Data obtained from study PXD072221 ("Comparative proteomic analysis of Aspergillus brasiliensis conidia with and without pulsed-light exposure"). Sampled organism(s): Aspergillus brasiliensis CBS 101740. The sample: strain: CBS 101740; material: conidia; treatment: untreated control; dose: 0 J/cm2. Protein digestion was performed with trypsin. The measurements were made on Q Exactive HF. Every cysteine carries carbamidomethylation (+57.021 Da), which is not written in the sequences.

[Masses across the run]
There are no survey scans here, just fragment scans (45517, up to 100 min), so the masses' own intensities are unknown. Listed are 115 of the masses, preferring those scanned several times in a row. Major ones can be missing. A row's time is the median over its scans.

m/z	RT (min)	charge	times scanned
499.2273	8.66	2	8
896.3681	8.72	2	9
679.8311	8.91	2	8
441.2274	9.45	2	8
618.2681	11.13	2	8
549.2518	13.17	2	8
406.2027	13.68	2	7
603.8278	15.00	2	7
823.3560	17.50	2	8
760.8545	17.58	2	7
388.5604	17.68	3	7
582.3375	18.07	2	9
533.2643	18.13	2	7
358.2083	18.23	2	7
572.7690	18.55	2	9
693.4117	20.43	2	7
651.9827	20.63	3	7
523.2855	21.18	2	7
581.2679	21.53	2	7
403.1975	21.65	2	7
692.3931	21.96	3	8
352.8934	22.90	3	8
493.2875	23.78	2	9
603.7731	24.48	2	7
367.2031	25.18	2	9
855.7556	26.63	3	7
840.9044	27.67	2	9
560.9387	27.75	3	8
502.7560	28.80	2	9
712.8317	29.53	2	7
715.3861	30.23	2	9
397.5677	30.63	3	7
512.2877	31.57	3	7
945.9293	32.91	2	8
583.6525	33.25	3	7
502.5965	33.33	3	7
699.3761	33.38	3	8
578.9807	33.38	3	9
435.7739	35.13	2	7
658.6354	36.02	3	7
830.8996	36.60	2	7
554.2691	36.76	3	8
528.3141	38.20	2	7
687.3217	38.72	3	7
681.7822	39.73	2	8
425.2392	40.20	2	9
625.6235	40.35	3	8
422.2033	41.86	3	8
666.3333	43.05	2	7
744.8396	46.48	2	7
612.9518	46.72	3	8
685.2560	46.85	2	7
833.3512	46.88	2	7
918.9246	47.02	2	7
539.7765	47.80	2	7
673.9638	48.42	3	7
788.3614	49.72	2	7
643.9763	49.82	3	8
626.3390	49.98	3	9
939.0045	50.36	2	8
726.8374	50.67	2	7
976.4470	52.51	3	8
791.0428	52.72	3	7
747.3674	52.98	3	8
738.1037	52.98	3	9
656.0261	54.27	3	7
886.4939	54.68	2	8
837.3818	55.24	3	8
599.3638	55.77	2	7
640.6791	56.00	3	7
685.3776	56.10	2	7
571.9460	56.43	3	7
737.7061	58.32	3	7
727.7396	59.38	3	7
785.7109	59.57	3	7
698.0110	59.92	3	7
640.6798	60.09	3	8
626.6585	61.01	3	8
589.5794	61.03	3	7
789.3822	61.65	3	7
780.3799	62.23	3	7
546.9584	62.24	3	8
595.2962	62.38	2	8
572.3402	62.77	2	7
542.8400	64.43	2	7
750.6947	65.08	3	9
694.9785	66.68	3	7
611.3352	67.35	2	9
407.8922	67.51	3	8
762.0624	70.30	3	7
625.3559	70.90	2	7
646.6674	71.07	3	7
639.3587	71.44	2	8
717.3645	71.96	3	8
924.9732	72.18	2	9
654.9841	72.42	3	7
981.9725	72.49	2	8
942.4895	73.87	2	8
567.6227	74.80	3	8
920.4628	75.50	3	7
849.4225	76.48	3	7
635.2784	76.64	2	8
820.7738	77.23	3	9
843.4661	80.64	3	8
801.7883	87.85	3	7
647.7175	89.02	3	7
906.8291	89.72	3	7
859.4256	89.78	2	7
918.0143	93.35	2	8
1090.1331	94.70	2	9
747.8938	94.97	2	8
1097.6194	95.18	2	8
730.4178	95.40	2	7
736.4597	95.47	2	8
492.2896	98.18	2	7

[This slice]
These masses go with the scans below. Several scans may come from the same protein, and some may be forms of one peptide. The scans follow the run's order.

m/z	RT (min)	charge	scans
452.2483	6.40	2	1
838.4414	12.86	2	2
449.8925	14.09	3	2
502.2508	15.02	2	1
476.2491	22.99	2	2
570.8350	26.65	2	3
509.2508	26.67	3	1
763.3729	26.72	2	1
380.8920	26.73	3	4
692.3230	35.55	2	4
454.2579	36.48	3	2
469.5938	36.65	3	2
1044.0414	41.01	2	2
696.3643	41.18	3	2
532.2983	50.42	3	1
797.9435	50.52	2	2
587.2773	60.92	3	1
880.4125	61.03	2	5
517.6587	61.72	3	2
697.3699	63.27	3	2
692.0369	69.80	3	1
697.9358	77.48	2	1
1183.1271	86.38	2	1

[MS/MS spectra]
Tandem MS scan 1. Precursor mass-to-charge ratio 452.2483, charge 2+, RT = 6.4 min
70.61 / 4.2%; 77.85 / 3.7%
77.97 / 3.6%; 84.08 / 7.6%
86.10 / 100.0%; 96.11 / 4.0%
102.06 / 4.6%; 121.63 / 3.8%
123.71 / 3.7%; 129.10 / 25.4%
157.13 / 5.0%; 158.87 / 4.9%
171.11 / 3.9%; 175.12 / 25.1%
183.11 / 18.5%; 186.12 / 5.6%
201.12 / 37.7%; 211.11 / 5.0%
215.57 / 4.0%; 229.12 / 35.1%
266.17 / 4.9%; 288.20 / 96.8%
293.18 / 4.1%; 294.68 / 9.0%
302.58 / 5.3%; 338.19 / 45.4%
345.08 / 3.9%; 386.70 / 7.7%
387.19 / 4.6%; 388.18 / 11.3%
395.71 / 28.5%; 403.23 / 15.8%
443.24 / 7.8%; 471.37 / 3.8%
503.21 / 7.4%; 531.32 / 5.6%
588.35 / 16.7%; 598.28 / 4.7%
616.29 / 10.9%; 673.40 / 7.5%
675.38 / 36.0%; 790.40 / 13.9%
Peaks accounted for: 175.12 [y1 +R] | 288.20 [y2 +L] | 403.23 [y3 +D] | 531.32 [y4 +K] | 266.17 [y4^2] | 588.35 [y5 +G] | 294.68 [y5^2] | 675.38 [y6 +S] | 338.19 [y6^2] | 790.40 [y7 +D] | 395.71 [y7^2] | 229.12 [b2 +LD] | 616.29 [b6] | 386.70 [y7-H2O^2] | 387.19 [y7-NH3^2] | 211.11 [b2-H2O] | 598.28 [b6-H2O] | 201.12 [a2] | 443.24 [precursor-H2O^2] | 186.12 [GK internal] | 388.18 [DSGK internal] | 84.08 [imm K-NH3] | 86.10 [imm L/I]
Ranked matches:
* LDSGKDLR (confident, 99%)
From: Histidine kinase/HSP90-like ATPase domain-containing protein (ASPBRDRAFT_131464, A0A1L9UCE4)

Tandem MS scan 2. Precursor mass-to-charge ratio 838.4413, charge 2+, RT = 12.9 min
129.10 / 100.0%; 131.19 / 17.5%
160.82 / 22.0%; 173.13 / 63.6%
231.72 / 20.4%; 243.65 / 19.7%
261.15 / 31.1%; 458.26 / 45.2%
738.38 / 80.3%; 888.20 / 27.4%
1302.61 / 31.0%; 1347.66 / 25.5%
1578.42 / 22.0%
Peaks accounted for: 261.15 [y2 +NK] | 1347.66 [y11] | 738.38 [y12^2 +K] | 458.26 [b4] | 129.10 [y1-H2O] | 173.13 [a2]
Ranked matches:
* TVKESKIEEEELNK (fairly confident, 90%)
From: Histidine kinase/HSP90-like ATPase domain-containing protein (ASPBRDRAFT_131464, A0A1L9UCE4)

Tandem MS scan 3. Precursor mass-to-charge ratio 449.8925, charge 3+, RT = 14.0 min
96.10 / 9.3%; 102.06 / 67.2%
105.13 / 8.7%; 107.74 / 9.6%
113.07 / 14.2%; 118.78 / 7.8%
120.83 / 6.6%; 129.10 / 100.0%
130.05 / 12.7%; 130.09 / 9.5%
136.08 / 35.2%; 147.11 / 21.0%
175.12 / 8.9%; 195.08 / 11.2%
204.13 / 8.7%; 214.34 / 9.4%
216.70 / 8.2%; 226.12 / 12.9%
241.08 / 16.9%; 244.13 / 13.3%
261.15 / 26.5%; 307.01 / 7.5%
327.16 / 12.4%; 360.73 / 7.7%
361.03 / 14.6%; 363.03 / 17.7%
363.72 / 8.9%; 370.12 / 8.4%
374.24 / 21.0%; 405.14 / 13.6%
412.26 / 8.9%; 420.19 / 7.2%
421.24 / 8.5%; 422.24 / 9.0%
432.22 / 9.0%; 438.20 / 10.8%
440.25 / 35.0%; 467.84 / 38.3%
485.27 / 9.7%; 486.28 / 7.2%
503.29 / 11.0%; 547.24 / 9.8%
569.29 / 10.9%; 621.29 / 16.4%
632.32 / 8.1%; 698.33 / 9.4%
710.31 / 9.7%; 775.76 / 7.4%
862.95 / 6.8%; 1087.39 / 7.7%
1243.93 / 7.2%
Peaks accounted for: 147.11 [y1 +K] | 261.15 [y2 +N] | 374.24 [y3 +L] | 503.29 [y4 +E] | 632.32 [y5 +E] | 129.10 [y1-H2O] | 130.09 [y1-NH3] | 244.13 [y2-NH3] | 485.27 [y4-H2O] | 327.16 [b3-H2O] | 440.25 [b4-H2O] | 569.29 [b5-H2O] | 698.33 [b6-H2O] | 102.06 [a1]
Ranked matches:
* ESKIEEEELNK (confident, 99%)
From: Histidine kinase/HSP90-like ATPase domain-containing protein (ASPBRDRAFT_131464, A0A1L9UCE4)

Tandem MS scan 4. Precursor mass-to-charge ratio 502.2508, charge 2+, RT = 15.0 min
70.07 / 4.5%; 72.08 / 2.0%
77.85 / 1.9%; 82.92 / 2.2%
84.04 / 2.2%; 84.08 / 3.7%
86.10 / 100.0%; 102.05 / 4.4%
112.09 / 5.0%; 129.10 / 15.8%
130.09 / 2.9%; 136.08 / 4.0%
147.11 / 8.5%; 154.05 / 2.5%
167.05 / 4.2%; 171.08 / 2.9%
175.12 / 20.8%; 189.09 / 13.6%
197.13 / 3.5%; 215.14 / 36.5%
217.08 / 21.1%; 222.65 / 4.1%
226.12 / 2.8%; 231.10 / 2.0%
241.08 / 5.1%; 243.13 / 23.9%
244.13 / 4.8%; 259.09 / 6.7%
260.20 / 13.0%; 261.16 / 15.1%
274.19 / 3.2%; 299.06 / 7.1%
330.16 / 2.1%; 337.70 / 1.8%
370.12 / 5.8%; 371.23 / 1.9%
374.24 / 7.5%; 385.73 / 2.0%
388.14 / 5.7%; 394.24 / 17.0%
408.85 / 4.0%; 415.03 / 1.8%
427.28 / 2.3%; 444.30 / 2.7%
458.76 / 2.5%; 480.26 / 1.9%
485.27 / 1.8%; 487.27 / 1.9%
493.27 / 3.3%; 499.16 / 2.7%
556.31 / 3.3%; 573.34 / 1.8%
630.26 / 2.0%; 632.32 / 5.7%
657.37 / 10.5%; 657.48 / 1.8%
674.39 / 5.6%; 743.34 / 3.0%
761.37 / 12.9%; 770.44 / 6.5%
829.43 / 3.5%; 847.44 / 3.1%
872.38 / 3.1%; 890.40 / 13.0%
Relative to scan 3, the neutral mass is about 344.17 Da lighter. Shared peaks include that scan's y1, y2, y3 and y5.
Peaks accounted for: 147.11 [y1 +K] | 261.16 [y2 +N] | 374.24 [y3 +L] | 632.32 [y5 +EE] | 761.37 [y6 +E] | 890.40 [y7 +E] | 243.13 [b2 +IE] | 630.26 [b5 +EEE] | 743.34 [b6 +L] | 129.10 [y1-H2O] | 130.09 [y1-NH3] | 244.13 [y2-NH3] | 485.27 [y4-H2O] | 215.14 [a2] | 231.10 [EE-CO internal] | 241.08 [EE-H2O internal] | 259.09 [EE internal] | 370.12 [EEE-H2O internal] | 388.14 [EEE internal] | 84.04 [imm E-H2O] | 84.08 [imm K-NH3] | 86.10 [imm L/I] | 102.05 [imm E]
Ranked matches:
* IEEEELNK (confident, 99%)
From: Histidine kinase/HSP90-like ATPase domain-containing protein (ASPBRDRAFT_131464, A0A1L9UCE4)

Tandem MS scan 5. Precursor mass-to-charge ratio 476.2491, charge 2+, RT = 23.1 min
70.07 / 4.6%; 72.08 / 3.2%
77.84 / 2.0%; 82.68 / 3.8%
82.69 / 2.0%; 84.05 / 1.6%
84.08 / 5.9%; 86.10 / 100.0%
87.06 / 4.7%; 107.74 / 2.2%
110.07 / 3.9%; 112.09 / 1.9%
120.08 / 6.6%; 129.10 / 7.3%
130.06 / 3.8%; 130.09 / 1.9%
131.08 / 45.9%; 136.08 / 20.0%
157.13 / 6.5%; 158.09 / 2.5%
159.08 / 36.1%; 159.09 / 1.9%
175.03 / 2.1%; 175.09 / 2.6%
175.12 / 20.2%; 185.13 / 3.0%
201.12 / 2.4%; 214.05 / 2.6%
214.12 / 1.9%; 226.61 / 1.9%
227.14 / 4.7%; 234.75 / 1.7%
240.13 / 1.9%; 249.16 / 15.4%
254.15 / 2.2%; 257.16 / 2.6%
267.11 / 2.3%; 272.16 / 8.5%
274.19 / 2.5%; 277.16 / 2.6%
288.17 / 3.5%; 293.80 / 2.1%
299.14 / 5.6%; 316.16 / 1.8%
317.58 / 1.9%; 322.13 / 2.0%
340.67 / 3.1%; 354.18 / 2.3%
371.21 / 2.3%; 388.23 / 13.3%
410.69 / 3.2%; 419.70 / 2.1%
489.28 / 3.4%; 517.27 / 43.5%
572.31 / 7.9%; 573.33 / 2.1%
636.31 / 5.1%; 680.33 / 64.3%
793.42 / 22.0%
Peaks accounted for: 175.12 [y1 +R] | 274.19 [y2 +V] | 388.23 [y3 +N] | 517.27 [y4 +E] | 680.33 [y5 +Y] | 340.67 [y5^2] | 793.42 [y6 +L] | 159.08 [b2 +SA] | 272.16 [b3 +L] | 158.09 [y1-NH3] | 257.16 [y2-NH3] | 371.21 [y3-NH3] | 254.15 [b3-H2O] | 131.08 [a2] | 157.13 [AL-CO internal] | 185.13 [AL internal] | 214.12 [NV internal] | 249.16 [LY-CO internal] | 277.16 [LY internal] | 72.08 [imm V] | 84.05 [imm E-H2O] | 86.10 [imm L/I] | 87.06 [imm N] | 112.09 [imm R-NH3] | 136.08 [imm Y]
Ranked matches:
* SALYENVR (confident, 99%)
From: Glucose-methanol-choline oxidoreductase N-terminal domain-containing protein (ASPBRDRAFT_134278, A0A1L9U9G4)

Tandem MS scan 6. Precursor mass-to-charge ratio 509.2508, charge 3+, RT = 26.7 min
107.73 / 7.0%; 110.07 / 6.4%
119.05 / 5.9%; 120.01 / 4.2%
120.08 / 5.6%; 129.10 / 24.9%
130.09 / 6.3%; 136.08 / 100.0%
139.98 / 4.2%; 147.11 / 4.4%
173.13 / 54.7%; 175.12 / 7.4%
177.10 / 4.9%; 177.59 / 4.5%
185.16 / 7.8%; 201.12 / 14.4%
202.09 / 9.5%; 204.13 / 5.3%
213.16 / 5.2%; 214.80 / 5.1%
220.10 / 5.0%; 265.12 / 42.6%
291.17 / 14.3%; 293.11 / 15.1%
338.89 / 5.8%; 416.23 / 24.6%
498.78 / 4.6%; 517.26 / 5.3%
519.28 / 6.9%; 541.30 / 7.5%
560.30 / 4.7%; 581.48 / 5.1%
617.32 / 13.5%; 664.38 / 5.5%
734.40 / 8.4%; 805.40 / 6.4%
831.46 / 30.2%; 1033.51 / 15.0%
Peaks accounted for: 147.11 [y1 +K] | 204.13 [y2 +G] | 291.17 [y3 +S] | 519.28 [y5 +LD] | 734.40 [y7 +SK] | 831.46 [y8 +P] | 416.23 [y8^2] | 1033.51 [y10 +SD] | 517.26 [y10^2] | 617.32 [y12^2 +SL] | 293.11 [b2 +YE] | 129.10 [y1-H2O] | 130.09 [y1-NH3] | 265.12 [a2] | 173.13 [SL-CO internal] | 201.12 [SL internal] | 541.30 [PSKLD internal] | 136.08 [imm Y]
Ranked matches:
* YESLSDPSKLDSGK (confident, 99%)
From: Histidine kinase/HSP90-like ATPase domain-containing protein (ASPBRDRAFT_131464, A0A1L9UCE4)

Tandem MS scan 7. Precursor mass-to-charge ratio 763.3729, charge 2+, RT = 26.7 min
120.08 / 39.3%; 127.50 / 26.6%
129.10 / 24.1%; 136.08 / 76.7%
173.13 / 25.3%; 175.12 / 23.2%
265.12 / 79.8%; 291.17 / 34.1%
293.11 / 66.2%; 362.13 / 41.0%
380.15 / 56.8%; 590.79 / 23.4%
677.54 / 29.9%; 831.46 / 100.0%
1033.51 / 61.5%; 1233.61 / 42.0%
The same neutral mass as scan 6, in a different charge state and at about the same time. Recurring here: that scan's b2, y3, y8 and y10.
Peaks accounted for: 291.17 [y3 +SGK] | 831.46 [y8] | 1033.51 [y10 +SD] | 293.11 [b2 +YE] | 380.15 [b3 +S] | 129.10 [y1-H2O] | 362.13 [b3-H2O] | 265.12 [a2] | 136.08 [imm Y]
Ranked matches:
* YESLSDPSKLDSGK (fairly confident, 90%)
From: Histidine kinase/HSP90-like ATPase domain-containing protein (ASPBRDRAFT_131464, A0A1L9UCE4)

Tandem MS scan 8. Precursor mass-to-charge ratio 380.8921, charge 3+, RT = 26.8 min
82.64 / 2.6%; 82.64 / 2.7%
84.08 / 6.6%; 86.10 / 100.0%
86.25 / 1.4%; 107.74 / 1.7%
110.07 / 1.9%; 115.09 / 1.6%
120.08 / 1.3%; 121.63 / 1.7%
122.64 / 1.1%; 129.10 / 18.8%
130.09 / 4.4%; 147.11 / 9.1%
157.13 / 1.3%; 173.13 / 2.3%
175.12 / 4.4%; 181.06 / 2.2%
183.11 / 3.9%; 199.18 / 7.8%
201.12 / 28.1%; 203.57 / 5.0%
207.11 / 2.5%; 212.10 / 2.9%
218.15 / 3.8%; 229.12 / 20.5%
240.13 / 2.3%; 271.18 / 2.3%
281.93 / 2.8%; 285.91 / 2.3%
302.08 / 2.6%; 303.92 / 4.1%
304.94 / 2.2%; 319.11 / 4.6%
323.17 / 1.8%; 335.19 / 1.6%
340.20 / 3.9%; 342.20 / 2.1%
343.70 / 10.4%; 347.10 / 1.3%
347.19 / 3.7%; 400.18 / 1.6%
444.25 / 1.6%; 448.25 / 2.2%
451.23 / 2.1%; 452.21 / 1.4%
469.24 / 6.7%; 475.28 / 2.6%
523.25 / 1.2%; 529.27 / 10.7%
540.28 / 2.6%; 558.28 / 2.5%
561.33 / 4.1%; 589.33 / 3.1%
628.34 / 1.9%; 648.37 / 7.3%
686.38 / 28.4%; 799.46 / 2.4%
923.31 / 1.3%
Peaks accounted for: 147.11 [y1 +K] | 218.15 [y2 +A] | 347.19 [y3 +E] | 475.28 [y4 +K] | 589.33 [y5 +N] | 686.38 [y6 +P] | 343.70 [y6^2] | 799.46 [y7 +I] | 229.12 [b2 +ID] | 342.20 [b3 +L] | 129.10 [y1-H2O] | 130.09 [y1-NH3] | 648.37 [b6-H2O] | 201.12 [a2] | 212.10 [PN internal] | 340.20 [PNK internal] | 469.24 [PNKE internal] | 540.28 [PNKEA internal] | 84.08 [imm K-NH3] | 86.10 [imm L/I]
Ranked matches:
* IDLIPNKEAK (confident, 99%)
From: Histidine kinase/HSP90-like ATPase domain-containing protein (ASPBRDRAFT_131464, A0A1L9UCE4)

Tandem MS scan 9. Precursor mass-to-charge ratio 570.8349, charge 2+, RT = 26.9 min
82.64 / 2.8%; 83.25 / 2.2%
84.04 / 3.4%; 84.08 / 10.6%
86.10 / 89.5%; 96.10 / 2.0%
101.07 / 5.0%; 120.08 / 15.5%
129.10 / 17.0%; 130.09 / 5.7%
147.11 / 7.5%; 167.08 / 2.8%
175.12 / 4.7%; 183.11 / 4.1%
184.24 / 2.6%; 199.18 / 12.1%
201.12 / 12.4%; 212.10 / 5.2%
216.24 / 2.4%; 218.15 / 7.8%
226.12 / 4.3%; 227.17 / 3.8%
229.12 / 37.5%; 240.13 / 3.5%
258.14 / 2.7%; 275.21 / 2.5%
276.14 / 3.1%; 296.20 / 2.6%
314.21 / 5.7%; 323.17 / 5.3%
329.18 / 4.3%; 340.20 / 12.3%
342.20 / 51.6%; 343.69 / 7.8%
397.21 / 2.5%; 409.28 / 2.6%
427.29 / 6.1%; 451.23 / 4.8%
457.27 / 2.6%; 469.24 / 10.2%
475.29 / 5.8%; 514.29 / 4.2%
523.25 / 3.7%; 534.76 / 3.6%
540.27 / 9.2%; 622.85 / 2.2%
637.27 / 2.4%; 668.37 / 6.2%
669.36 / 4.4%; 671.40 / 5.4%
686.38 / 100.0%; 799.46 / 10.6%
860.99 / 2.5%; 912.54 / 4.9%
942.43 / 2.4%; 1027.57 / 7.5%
Same neutral mass as scan 8, in a different charge state and at about the same time. Shared peaks include that scan's b2, b3, y1, y2, y4, y6, y6^2 and y7.
Peaks accounted for: 147.11 [y1 +K] | 218.15 [y2 +A] | 475.29 [y4 +KE] | 686.38 [y6 +PN] | 343.69 [y6^2] | 799.46 [y7 +I] | 912.54 [y8 +L] | 1027.57 [y9 +D] | 514.29 [y9^2] | 229.12 [b2 +ID] | 342.20 [b3 +L] | 129.10 [y1-H2O] | 130.09 [y1-NH3] | 329.18 [y3-H2O] | 457.27 [y4-H2O] | 668.37 [y6-H2O] | 669.36 [y6-NH3] | 201.12 [a2] | 314.21 [a3] | 199.18 [LI-CO internal] | 212.10 [PN internal] | 227.17 [LI internal] | 240.13 [KE-H2O internal] | 258.14 [KE internal] | 340.20 [PNK internal] | 469.24 [PNKE internal] | 540.27 [PNKEA internal] | 84.04 [imm E-H2O] | 84.08 [imm K-NH3] | 86.10 [imm L/I]
Ranked matches:
* IDLIPNKEAK (confident, 99%)
From: Histidine kinase/HSP90-like ATPase domain-containing protein (ASPBRDRAFT_131464, A0A1L9UCE4)

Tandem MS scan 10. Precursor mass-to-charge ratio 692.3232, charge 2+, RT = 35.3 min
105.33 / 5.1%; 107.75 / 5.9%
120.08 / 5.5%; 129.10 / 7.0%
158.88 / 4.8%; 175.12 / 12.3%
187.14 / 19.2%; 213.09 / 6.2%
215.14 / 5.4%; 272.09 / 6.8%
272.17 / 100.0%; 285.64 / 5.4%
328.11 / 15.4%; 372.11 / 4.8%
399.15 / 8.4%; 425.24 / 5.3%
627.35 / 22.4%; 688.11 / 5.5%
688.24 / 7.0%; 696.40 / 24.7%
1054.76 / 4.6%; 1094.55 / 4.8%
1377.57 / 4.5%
Peaks accounted for: 175.12 [y1 +R] | 272.17 [y2 +P] | 696.40 [y6] | 1094.55 [y10] | 688.24 [b7] | 272.09 [b3-H2O] | 213.09 [DP internal] | 328.11 [DPD internal] | 399.15 [PDDA internal] | 425.24 [PVLD internal]
Ranked matches:
* SSDPDDAPVLDPR (fairly confident, 90%)
From: Glucose-methanol-choline oxidoreductase N-terminal domain-containing protein (ASPBRDRAFT_134278, A0A1L9U9G4)

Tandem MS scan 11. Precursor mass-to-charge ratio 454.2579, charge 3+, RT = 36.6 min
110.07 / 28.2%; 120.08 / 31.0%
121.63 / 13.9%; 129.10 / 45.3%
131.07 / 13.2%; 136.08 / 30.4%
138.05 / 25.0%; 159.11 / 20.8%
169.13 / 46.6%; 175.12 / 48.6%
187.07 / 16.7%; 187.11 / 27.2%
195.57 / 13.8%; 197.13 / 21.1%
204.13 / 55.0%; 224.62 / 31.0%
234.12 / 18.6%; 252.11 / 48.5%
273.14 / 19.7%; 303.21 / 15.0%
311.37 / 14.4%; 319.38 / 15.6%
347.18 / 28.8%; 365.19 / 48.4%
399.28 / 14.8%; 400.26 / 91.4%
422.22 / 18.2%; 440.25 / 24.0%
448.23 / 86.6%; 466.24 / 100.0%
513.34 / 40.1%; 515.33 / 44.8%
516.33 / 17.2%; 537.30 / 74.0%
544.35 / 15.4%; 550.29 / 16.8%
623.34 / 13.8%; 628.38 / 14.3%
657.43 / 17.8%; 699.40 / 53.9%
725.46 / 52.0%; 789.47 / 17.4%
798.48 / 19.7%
Peaks accounted for: 204.13 [y2 +GK] | 303.21 [y3 +V] | 400.26 [y4 +P] | 513.34 [y5 +L] | 628.38 [y6 +D] | 699.40 [y7 +A] | 798.48 [y8 +V] | 252.11 [b2 +HN] | 365.19 [b3 +I] | 466.24 [b4 +T] | 129.10 [y1-H2O] | 187.11 [y2-NH3] | 347.18 [b3-H2O] | 448.23 [b4-H2O] | 224.62 [b4-H2O^2] | 273.14 [b5-H2O^2] | 169.13 [PV-CO internal] | 197.13 [PV internal] | 110.07 [imm H]
Ranked matches:
* HNITPVADLPVGK (confident, 99%)
From: Glucose-methanol-choline oxidoreductase N-terminal domain-containing protein (ASPBRDRAFT_134278, A0A1L9U9G4)
Probable co-eluting peptide: KPVDPPPIVQIR, charge 3, m/z 453.61; its peaks: 175.12 [y1] | 440.25 [b4] | 515.33 [y4] | 537.30 [b5] | 725.46 [y6]

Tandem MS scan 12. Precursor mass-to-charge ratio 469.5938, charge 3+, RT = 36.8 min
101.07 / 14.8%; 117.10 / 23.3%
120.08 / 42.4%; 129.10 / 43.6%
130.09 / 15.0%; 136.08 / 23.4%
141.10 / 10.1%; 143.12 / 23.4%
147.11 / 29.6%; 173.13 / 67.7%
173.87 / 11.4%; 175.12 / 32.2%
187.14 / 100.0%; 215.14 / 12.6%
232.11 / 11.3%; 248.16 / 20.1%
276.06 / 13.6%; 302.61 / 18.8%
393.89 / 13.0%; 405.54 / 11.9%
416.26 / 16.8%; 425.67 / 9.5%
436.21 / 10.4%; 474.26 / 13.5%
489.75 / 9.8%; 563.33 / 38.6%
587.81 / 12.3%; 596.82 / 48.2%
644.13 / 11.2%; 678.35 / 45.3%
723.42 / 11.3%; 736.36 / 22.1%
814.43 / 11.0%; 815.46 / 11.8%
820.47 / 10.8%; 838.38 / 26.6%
Peaks accounted for: 147.11 [y1 +K] | 248.16 [y2 +T] | 436.21 [y4 +GM] | 489.75 [y9^2] | 596.82 [y11^2 +TI] | 215.14 [b2 +TL] | 129.10 [y1-H2O] | 130.09 [y1-NH3] | 587.81 [y11-H2O^2] | 187.14 [a2]
Ranked matches:
* TLTIRDTGIGMTK (fairly confident, 90%)
From: Histidine kinase/HSP90-like ATPase domain-containing protein (ASPBRDRAFT_131464, A0A1L9UCE4)

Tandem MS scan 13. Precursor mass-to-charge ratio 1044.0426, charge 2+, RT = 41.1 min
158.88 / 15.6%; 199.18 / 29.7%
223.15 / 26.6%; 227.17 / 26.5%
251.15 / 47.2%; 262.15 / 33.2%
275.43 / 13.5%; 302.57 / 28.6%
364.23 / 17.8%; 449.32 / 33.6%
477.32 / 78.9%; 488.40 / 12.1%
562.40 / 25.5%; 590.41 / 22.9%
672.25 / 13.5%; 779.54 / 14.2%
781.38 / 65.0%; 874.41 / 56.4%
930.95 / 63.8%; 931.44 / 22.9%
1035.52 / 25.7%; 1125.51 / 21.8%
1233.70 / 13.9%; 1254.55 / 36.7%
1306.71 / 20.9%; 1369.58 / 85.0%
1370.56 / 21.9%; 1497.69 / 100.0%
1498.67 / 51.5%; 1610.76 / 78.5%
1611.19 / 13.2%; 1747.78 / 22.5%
Peaks accounted for: 262.15 [y2 +SR] | 781.38 [y6] | 1125.51 [y9 +QTD] | 1254.55 [y10 +E] | 1369.58 [y11 +D] | 1497.69 [y12 +K] | 1610.76 [y13 +L] | 874.41 [y14^2 +H] | 930.95 [y15^2 +L] | 227.17 [b2 +II] | 477.32 [b4 +LH] | 590.41 [b5 +L] | 1306.71 [b11] | 199.18 [a2] | 449.32 [a4] | 1035.52 [precursor-NH3^2] | 223.15 [LH-CO internal] | 251.15 [LH internal] | 364.23 [ILH internal]
Ranked matches:
* IILHLKDEQTDYLNESR (confident, 99%)
From: Histidine kinase/HSP90-like ATPase domain-containing protein (ASPBRDRAFT_131464, A0A1L9UCE4)

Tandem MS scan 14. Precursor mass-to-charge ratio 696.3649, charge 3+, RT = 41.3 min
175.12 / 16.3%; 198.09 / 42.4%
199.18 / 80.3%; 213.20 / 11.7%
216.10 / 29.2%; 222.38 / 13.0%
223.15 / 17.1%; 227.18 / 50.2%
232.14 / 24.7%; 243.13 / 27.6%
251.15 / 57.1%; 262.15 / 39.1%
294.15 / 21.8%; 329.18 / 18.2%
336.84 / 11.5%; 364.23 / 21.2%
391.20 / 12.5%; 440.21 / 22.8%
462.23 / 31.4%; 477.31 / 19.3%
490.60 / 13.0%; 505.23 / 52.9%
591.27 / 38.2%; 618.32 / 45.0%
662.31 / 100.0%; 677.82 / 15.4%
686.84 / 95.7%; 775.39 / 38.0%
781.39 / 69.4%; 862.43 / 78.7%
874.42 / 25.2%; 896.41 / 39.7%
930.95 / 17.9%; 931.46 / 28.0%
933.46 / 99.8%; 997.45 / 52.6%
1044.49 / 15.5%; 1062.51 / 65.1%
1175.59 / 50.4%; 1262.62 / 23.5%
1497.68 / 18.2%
Same neutral mass as scan 13, in a different charge state and at about the same time. The peaks in common include that scan's b2, b4, y2, y6, y12, y14^2 and y15^2.
Peaks accounted for: 175.12 [y1 +R] | 262.15 [y2 +S] | 391.20 [y3 +E] | 505.23 [y4 +N] | 618.32 [y5 +L] | 781.39 [y6 +Y] | 896.41 [y7 +D] | 997.45 [y8 +T] | 1497.68 [y12] | 874.42 [y14^2 +HL] | 930.95 [y15^2 +L] | 227.18 [b2 +II] | 477.31 [b4 +LH] | 199.18 [a2] | 364.23 [ILH internal] | 931.46 [y15^2 M+1]
Ranked matches:
* IILHLKDEQTDYLNESR (confident, 99%)
From: Histidine kinase/HSP90-like ATPase domain-containing protein (ASPBRDRAFT_131464, A0A1L9UCE4)

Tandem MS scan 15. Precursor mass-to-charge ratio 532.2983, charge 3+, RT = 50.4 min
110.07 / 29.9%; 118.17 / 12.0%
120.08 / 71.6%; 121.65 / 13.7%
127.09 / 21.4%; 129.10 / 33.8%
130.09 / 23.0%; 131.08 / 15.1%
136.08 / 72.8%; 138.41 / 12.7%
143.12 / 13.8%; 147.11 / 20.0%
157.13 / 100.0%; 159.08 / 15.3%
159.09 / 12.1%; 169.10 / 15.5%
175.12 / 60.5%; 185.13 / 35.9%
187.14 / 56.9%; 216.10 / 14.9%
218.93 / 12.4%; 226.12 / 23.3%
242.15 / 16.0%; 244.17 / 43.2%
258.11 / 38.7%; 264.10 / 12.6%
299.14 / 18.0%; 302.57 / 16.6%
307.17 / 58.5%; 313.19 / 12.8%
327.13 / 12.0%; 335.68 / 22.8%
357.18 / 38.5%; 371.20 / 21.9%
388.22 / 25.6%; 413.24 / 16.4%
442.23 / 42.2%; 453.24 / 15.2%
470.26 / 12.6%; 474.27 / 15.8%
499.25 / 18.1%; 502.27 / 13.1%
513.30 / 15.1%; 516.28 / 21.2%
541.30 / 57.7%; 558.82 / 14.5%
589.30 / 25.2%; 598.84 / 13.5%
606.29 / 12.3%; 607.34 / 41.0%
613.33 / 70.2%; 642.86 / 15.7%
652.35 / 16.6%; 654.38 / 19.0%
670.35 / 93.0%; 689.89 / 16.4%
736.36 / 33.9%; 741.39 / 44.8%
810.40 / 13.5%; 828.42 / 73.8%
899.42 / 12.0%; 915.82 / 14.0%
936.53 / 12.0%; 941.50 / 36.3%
Peaks accounted for: 147.11 [y1 +K] | 244.17 [y2 +P] | 388.22 [y4 +GS] | 516.28 [y5 +Q] | 613.33 [y6 +P] | 307.17 [y6^2] | 670.35 [y7 +G] | 335.68 [y7^2] | 741.39 [y8 +A] | 371.20 [y8^2] | 828.42 [y9 +S] | 941.50 [y10 +L] | 185.13 [b2 +AL] | 313.19 [b3 +Q] | 442.23 [b4 +E] | 541.30 [b5 +V] | 654.38 [b6 +I] | 129.10 [y1-H2O] | 130.09 [y1-NH3] | 499.25 [y5-NH3] | 652.35 [y7-H2O] | 810.40 [y9-H2O] | 157.13 [a2] | 513.30 [a5] | 131.08 [SA-CO internal] | 159.08 [SA internal] | 216.10 [SAG internal] | 226.12 [PQ internal] | 242.15 [LQ internal] | 258.11 [QE internal] | 357.18 [QEV internal] | 470.26 [LQEV internal]
Ranked matches:
* ALQEVILSAGPQGSPK (confident, 99%)
From: Glucose-methanol-choline oxidoreductase N-terminal domain-containing protein (ASPBRDRAFT_134278, A0A1L9U9G4)

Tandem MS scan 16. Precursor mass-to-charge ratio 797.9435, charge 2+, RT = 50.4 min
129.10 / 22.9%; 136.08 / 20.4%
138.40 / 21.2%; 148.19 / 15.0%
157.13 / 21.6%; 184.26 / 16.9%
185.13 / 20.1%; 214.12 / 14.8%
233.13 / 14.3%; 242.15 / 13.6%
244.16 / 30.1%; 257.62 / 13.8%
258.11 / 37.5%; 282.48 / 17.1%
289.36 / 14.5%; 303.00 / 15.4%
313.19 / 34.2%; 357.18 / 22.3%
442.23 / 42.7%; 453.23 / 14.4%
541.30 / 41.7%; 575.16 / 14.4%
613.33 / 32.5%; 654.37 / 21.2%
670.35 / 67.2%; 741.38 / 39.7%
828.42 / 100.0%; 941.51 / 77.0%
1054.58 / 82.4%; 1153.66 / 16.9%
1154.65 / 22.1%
Same neutral mass as scan 15, in a different charge state and at about the same time. The peaks in common include scan 15's b4, b5, y2, y6, y7, y8, y9 and y10.
Peaks accounted for: 244.16 [y2 +PK] | 613.33 [y6] | 670.35 [y7 +G] | 741.38 [y8 +A] | 828.42 [y9 +S] | 941.51 [y10 +L] | 1054.58 [y11 +I] | 1153.66 [y12 +V] | 185.13 [b2 +AL] | 313.19 [b3 +Q] | 442.23 [b4 +E] | 541.30 [b5 +V] | 129.10 [y1-H2O] | 157.13 [a2] | 258.11 [QE internal] | 357.18 [QEV internal] | 1154.65 [y12 M+1]
Ranked matches:
* ALQEVILSAGPQGSPK (confident, 99%)
From: Glucose-methanol-choline oxidoreductase N-terminal domain-containing protein (ASPBRDRAFT_134278, A0A1L9U9G4)

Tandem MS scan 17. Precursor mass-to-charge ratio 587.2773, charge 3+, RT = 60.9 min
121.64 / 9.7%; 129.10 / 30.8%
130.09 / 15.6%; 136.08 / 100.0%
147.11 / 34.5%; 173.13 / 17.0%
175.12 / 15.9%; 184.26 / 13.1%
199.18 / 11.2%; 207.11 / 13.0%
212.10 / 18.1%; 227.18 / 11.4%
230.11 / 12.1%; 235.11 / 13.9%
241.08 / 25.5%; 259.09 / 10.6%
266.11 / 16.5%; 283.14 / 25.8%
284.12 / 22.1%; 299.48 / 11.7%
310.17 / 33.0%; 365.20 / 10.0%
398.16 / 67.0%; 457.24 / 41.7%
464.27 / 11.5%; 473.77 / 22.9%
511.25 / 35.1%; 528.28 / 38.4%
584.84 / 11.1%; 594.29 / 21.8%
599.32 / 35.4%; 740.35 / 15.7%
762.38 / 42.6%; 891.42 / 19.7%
Peaks accounted for: 147.11 [y1 +K] | 310.17 [y2 +Y] | 457.24 [y3 +F] | 528.28 [y4 +A] | 599.32 [y5 +A] | 762.38 [y6 +Y] | 891.42 [y7 +E] | 212.10 [b2 +NP] | 283.14 [b3 +A] | 398.16 [b4 +D] | 511.25 [b5 +I] | 740.35 [b7 +TQ] | 129.10 [y1-H2O] | 130.09 [y1-NH3] | 266.11 [b3-NH3] | 594.29 [b6-H2O] | 207.11 [YA-CO internal] | 230.11 [TQ internal] | 235.11 [YA internal] | 241.08 [EE-H2O internal] | 259.09 [EE internal] | 284.12 [PAD internal] | 136.08 [imm Y]
Ranked matches:
* NPADITQEEYAAFYK (confident, 98%)
From: Histidine kinase/HSP90-like ATPase domain-containing protein (ASPBRDRAFT_131464, A0A1L9UCE4)

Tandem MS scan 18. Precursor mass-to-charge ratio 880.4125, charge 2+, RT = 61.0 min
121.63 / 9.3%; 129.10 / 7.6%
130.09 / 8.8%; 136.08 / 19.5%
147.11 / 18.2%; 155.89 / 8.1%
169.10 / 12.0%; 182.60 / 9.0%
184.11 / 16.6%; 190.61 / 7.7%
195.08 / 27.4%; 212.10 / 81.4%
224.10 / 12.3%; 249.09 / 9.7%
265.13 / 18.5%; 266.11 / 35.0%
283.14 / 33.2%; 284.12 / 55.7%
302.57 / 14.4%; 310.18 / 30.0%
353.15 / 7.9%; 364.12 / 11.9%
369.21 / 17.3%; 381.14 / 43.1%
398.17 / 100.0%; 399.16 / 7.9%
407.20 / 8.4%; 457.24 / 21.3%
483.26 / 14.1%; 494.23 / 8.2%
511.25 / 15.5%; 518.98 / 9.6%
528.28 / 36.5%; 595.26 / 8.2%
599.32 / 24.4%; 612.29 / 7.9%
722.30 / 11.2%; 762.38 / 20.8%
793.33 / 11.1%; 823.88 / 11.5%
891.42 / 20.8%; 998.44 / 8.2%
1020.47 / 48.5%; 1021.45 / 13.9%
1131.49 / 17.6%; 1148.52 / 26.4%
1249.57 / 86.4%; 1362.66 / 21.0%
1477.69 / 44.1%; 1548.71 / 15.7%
Same neutral mass as scan 17, at another charge and at about the same time. Recurring here: scan 17's b5, y1, y2, y3, y4, y5, y6 and y7.
Peaks accounted for: 147.11 [y1 +K] | 310.18 [y2 +Y] | 457.24 [y3 +F] | 528.28 [y4 +A] | 599.32 [y5 +A] | 762.38 [y6 +Y] | 891.42 [y7 +E] | 1020.47 [y8 +E] | 1148.52 [y9 +Q] | 1249.57 [y10 +T] | 1362.66 [y11 +I] | 1477.69 [y12 +D] | 1548.71 [y13 +A] | 212.10 [b2 +NP] | 283.14 [b3 +A] | 398.17 [b4 +D] | 511.25 [b5 +I] | 612.29 [b6 +T] | 998.44 [b9 +QEE] | 129.10 [y1-H2O] | 130.09 [y1-NH3] | 1131.49 [y9-NH3] | 195.08 [b2-NH3] | 265.13 [b3-H2O] | 266.11 [b3-NH3] | 381.14 [b4-NH3] | 494.23 [b5-NH3] | 595.26 [b6-NH3] | 184.11 [a2] | 483.26 [a5] | 169.10 [PA internal] | 284.12 [PAD internal] | 136.08 [imm Y]
Ranked matches:
* NPADITQEEYAAFYK (confident, 99%)
From: Histidine kinase/HSP90-like ATPase domain-containing protein (ASPBRDRAFT_131464, A0A1L9UCE4)

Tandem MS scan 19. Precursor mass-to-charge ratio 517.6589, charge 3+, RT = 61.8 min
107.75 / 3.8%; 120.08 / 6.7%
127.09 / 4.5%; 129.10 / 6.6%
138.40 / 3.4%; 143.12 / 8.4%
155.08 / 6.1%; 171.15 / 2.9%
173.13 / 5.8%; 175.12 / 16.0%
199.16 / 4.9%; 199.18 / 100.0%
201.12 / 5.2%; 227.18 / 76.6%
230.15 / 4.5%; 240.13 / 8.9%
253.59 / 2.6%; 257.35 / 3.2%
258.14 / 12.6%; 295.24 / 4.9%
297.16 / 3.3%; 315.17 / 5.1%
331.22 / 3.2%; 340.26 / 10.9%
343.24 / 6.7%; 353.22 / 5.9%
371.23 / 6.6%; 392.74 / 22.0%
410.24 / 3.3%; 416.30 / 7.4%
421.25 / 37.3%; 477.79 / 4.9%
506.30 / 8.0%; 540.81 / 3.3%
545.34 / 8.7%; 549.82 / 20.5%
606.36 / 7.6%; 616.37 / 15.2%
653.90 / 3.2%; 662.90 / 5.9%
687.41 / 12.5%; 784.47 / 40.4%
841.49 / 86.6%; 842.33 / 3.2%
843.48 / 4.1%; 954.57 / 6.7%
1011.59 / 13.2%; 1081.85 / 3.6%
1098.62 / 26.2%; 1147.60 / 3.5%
Peaks accounted for: 175.12 [y1 +R] | 416.30 [y3 +LK] | 545.34 [y4 +E] | 616.37 [y5 +A] | 687.41 [y6 +A] | 784.47 [y7 +P] | 392.74 [y7^2] | 841.49 [y8 +G] | 421.25 [y8^2] | 954.57 [y9 +I] | 477.79 [y9^2] | 1011.59 [y10 +G] | 506.30 [y10^2] | 1098.62 [y11 +S] | 549.82 [y11^2] | 606.36 [y12^2 +L] | 662.90 [y13^2 +L] | 227.18 [b2 +IL] | 340.26 [b3 +L] | 540.81 [y11-H2O^2] | 653.90 [y13-H2O^2] | 199.18 [a2] | 127.09 [GP-CO internal] | 155.08 [GP internal] | 173.13 [LS-CO internal] | 201.12 [LS internal] | 240.13 [PAA internal] | 258.14 [LSG internal] | 297.16 [GPAA internal] | 315.17 [SGIG internal] | 353.22 [ELK-H2O internal] | 371.23 [ELK internal]
Ranked matches:
* ILLLSGIGPAAELKR (confident, 99%)
From: Glucose-methanol-choline oxidoreductase N-terminal domain-containing protein (ASPBRDRAFT_134278, A0A1L9U9G4)

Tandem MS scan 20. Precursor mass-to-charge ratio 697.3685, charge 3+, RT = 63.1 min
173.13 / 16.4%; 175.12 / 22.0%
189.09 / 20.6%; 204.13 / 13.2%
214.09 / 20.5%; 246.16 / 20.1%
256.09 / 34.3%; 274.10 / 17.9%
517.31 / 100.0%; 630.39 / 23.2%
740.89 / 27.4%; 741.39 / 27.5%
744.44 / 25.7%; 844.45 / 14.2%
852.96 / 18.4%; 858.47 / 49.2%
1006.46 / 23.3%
Peaks accounted for: 175.12 [y1 +R] | 246.16 [y2 +A] | 517.31 [y5 +GTI] | 630.39 [y6 +L] | 744.44 [y7 +N] | 858.47 [y8 +N] | 274.10 [b3 +DTG] | 1006.46 [b10] | 256.09 [b3-H2O] | 189.09 [a2]
Ranked matches:
* DTGIGM[Oxidation]TKADLINNLGTIAR (fairly confident, 90%)
From: Histidine kinase/HSP90-like ATPase domain-containing protein (ASPBRDRAFT_131464, A0A1L9UCE4)

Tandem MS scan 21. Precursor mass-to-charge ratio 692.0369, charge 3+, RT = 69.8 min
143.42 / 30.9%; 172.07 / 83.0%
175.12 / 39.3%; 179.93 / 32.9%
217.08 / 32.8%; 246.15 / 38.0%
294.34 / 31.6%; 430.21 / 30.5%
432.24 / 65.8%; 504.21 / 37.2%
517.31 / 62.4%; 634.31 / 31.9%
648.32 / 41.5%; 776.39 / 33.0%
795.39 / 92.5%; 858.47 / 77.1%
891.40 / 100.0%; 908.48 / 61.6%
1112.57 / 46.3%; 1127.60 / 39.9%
Relative to scan 20, the neutral mass is about 15.99 Da lighter. The peaks in common include that scan's y1, y2 and y8.
Peaks accounted for: 175.12 [y1 +R] | 246.15 [y2 +A] | 858.47 [y8] | 217.08 [b2 +DT]
Ranked matches:
* DTGIGMTKADLINNLGTIAR (fairly confident, 90%)
From: Histidine kinase/HSP90-like ATPase domain-containing protein (ASPBRDRAFT_131464, A0A1L9UCE4)

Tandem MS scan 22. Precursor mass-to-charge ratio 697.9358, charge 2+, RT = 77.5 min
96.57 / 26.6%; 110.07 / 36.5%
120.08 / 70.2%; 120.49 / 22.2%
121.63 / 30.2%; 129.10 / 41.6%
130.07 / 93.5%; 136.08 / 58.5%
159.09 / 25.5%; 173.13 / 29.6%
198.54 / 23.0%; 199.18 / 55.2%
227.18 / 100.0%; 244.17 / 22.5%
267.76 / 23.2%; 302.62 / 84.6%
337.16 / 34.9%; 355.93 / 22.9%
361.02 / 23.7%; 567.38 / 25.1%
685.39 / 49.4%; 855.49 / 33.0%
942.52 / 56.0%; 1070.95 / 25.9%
Against scan 19, the neutral mass is about 156.10 Da lighter. Recurring here: scan 19's b2. Moved by the same mass: that scan's y8 to 685.39 (y7 here), y10 to 855.49 (y9 here), y11 to 942.52 (y10 here).
Peaks accounted for: 685.39 [y7] | 855.49 [y9 +GI] | 942.52 [y10 +S] | 227.18 [b2 +IL] | 129.10 [y1-H2O] | 199.18 [a2]
Ranked matches:
* ILLLSGIGPAAELK (fairly confident, 90%)
From: Glucose-methanol-choline oxidoreductase N-terminal domain-containing protein (ASPBRDRAFT_134278, A0A1L9U9G4)

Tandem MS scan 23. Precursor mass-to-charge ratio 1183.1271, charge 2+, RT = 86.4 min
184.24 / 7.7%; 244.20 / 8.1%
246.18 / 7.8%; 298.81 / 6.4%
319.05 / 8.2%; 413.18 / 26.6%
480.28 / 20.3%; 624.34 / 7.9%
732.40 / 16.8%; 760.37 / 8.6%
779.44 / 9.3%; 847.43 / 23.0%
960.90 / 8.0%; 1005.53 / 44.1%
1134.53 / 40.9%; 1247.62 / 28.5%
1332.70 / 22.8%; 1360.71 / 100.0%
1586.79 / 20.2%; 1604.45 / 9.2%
Peaks accounted for: 246.18 [y2 +VK] | 480.28 [y4 +SF] | 779.44 [y6 +WL] | 1005.53 [y8 +PE] | 732.40 [b6] | 847.43 [b7 +D] | 1134.53 [b10 +ATD] | 1247.62 [b11 +L] | 1360.71 [b12 +I] | 1586.79 [b14 +PE] | 1332.70 [a12] | 413.18 [PEW internal]
Ranked matches:
* RVFITDDATDLIPEWLSFVK (fairly confident, 90%)
From: Histidine kinase/HSP90-like ATPase domain-containing protein (ASPBRDRAFT_131464, A0A1L9UCE4)

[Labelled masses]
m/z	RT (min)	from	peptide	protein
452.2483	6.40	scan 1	LDSGKDLR	Histidine kinase/HSP90-like ATPase domain-containing protein (A0A1L9UCE4)
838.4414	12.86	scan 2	TVKESKIEEEELNK	Histidine kinase/HSP90-like ATPase domain-containing protein (A0A1L9UCE4)
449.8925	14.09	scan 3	ESKIEEEELNK	Histidine kinase/HSP90-like ATPase domain-containing protein (A0A1L9UCE4)
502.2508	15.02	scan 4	IEEEELNK	Histidine kinase/HSP90-like ATPase domain-containing protein (A0A1L9UCE4)
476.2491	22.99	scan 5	SALYENVR	Glucose-methanol-choline oxidoreductase N-terminal domain-containing protein (A0A1L9U9G4)
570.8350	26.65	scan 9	IDLIPNKEAK	Histidine kinase/HSP90-like ATPase domain-containing protein (A0A1L9UCE4)
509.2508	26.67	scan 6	YESLSDPSKLDSGK	Histidine kinase/HSP90-like ATPase domain-containing protein (A0A1L9UCE4)
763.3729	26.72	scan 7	YESLSDPSKLDSGK	Histidine kinase/HSP90-like ATPase domain-containing protein (A0A1L9UCE4)
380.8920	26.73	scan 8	IDLIPNKEAK	Histidine kinase/HSP90-like ATPase domain-containing protein (A0A1L9UCE4)
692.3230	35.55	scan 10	SSDPDDAPVLDPR	Glucose-methanol-choline oxidoreductase N-terminal domain-containing protein (A0A1L9U9G4)
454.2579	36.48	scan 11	HNITPVADLPVGK	Glucose-methanol-choline oxidoreductase N-terminal domain-containing protein (A0A1L9U9G4)
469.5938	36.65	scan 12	TLTIRDTGIGMTK	Histidine kinase/HSP90-like ATPase domain-containing protein (A0A1L9UCE4)
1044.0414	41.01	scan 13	IILHLKDEQTDYLNESR	Histidine kinase/HSP90-like ATPase domain-containing protein (A0A1L9UCE4)
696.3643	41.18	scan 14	IILHLKDEQTDYLNESR	Histidine kinase/HSP90-like ATPase domain-containing protein (A0A1L9UCE4)
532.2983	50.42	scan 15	ALQEVILSAGPQGSPK	Glucose-methanol-choline oxidoreductase N-terminal domain-containing protein (A0A1L9U9G4)
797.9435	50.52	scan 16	ALQEVILSAGPQGSPK	Glucose-methanol-choline oxidoreductase N-terminal domain-containing protein (A0A1L9U9G4)
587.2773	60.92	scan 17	NPADITQEEYAAFYK	Histidine kinase/HSP90-like ATPase domain-containing protein (A0A1L9UCE4)
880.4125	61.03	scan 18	NPADITQEEYAAFYK	Histidine kinase/HSP90-like ATPase domain-containing protein (A0A1L9UCE4)
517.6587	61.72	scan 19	ILLLSGIGPAAELKR	Glucose-methanol-choline oxidoreductase N-terminal domain-containing protein (A0A1L9U9G4)
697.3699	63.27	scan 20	DTGIGM[Oxidation]TKADLINNLGTIAR	Histidine kinase/HSP90-like ATPase domain-containing protein (A0A1L9UCE4)
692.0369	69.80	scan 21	DTGIGMTKADLINNLGTIAR	Histidine kinase/HSP90-like ATPase domain-containing protein (A0A1L9UCE4)
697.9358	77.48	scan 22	ILLLSGIGPAAELK	Glucose-methanol-choline oxidoreductase N-terminal domain-containing protein (A0A1L9U9G4)
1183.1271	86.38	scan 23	RVFITDDATDLIPEWLSFVK	Histidine kinase/HSP90-like ATPase domain-containing protein (A0A1L9UCE4)

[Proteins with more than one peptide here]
- Scans 1, 2, 3, 4, 6, 7, 8, 9, 12, 13, 14, 17, 18, 20, 21 and 23: 11 peptides of Histidine kinase/HSP90-like ATPase domain-containing protein (ASPBRDRAFT_131464, A0A1L9UCE4). These scans cover residues 47-98, 173-189, 253-266, 274-288 and 341-360 of its 702 residues.
- Scans 5, 10, 11, 15, 16, 19 and 22: 6 peptides of Glucose-methanol-choline oxidoreductase N-terminal domain-containing protein (ASPBRDRAFT_134278, A0A1L9U9G4). These scans cover residues 264-307, 428-440 and 449-456 of its 560 residues.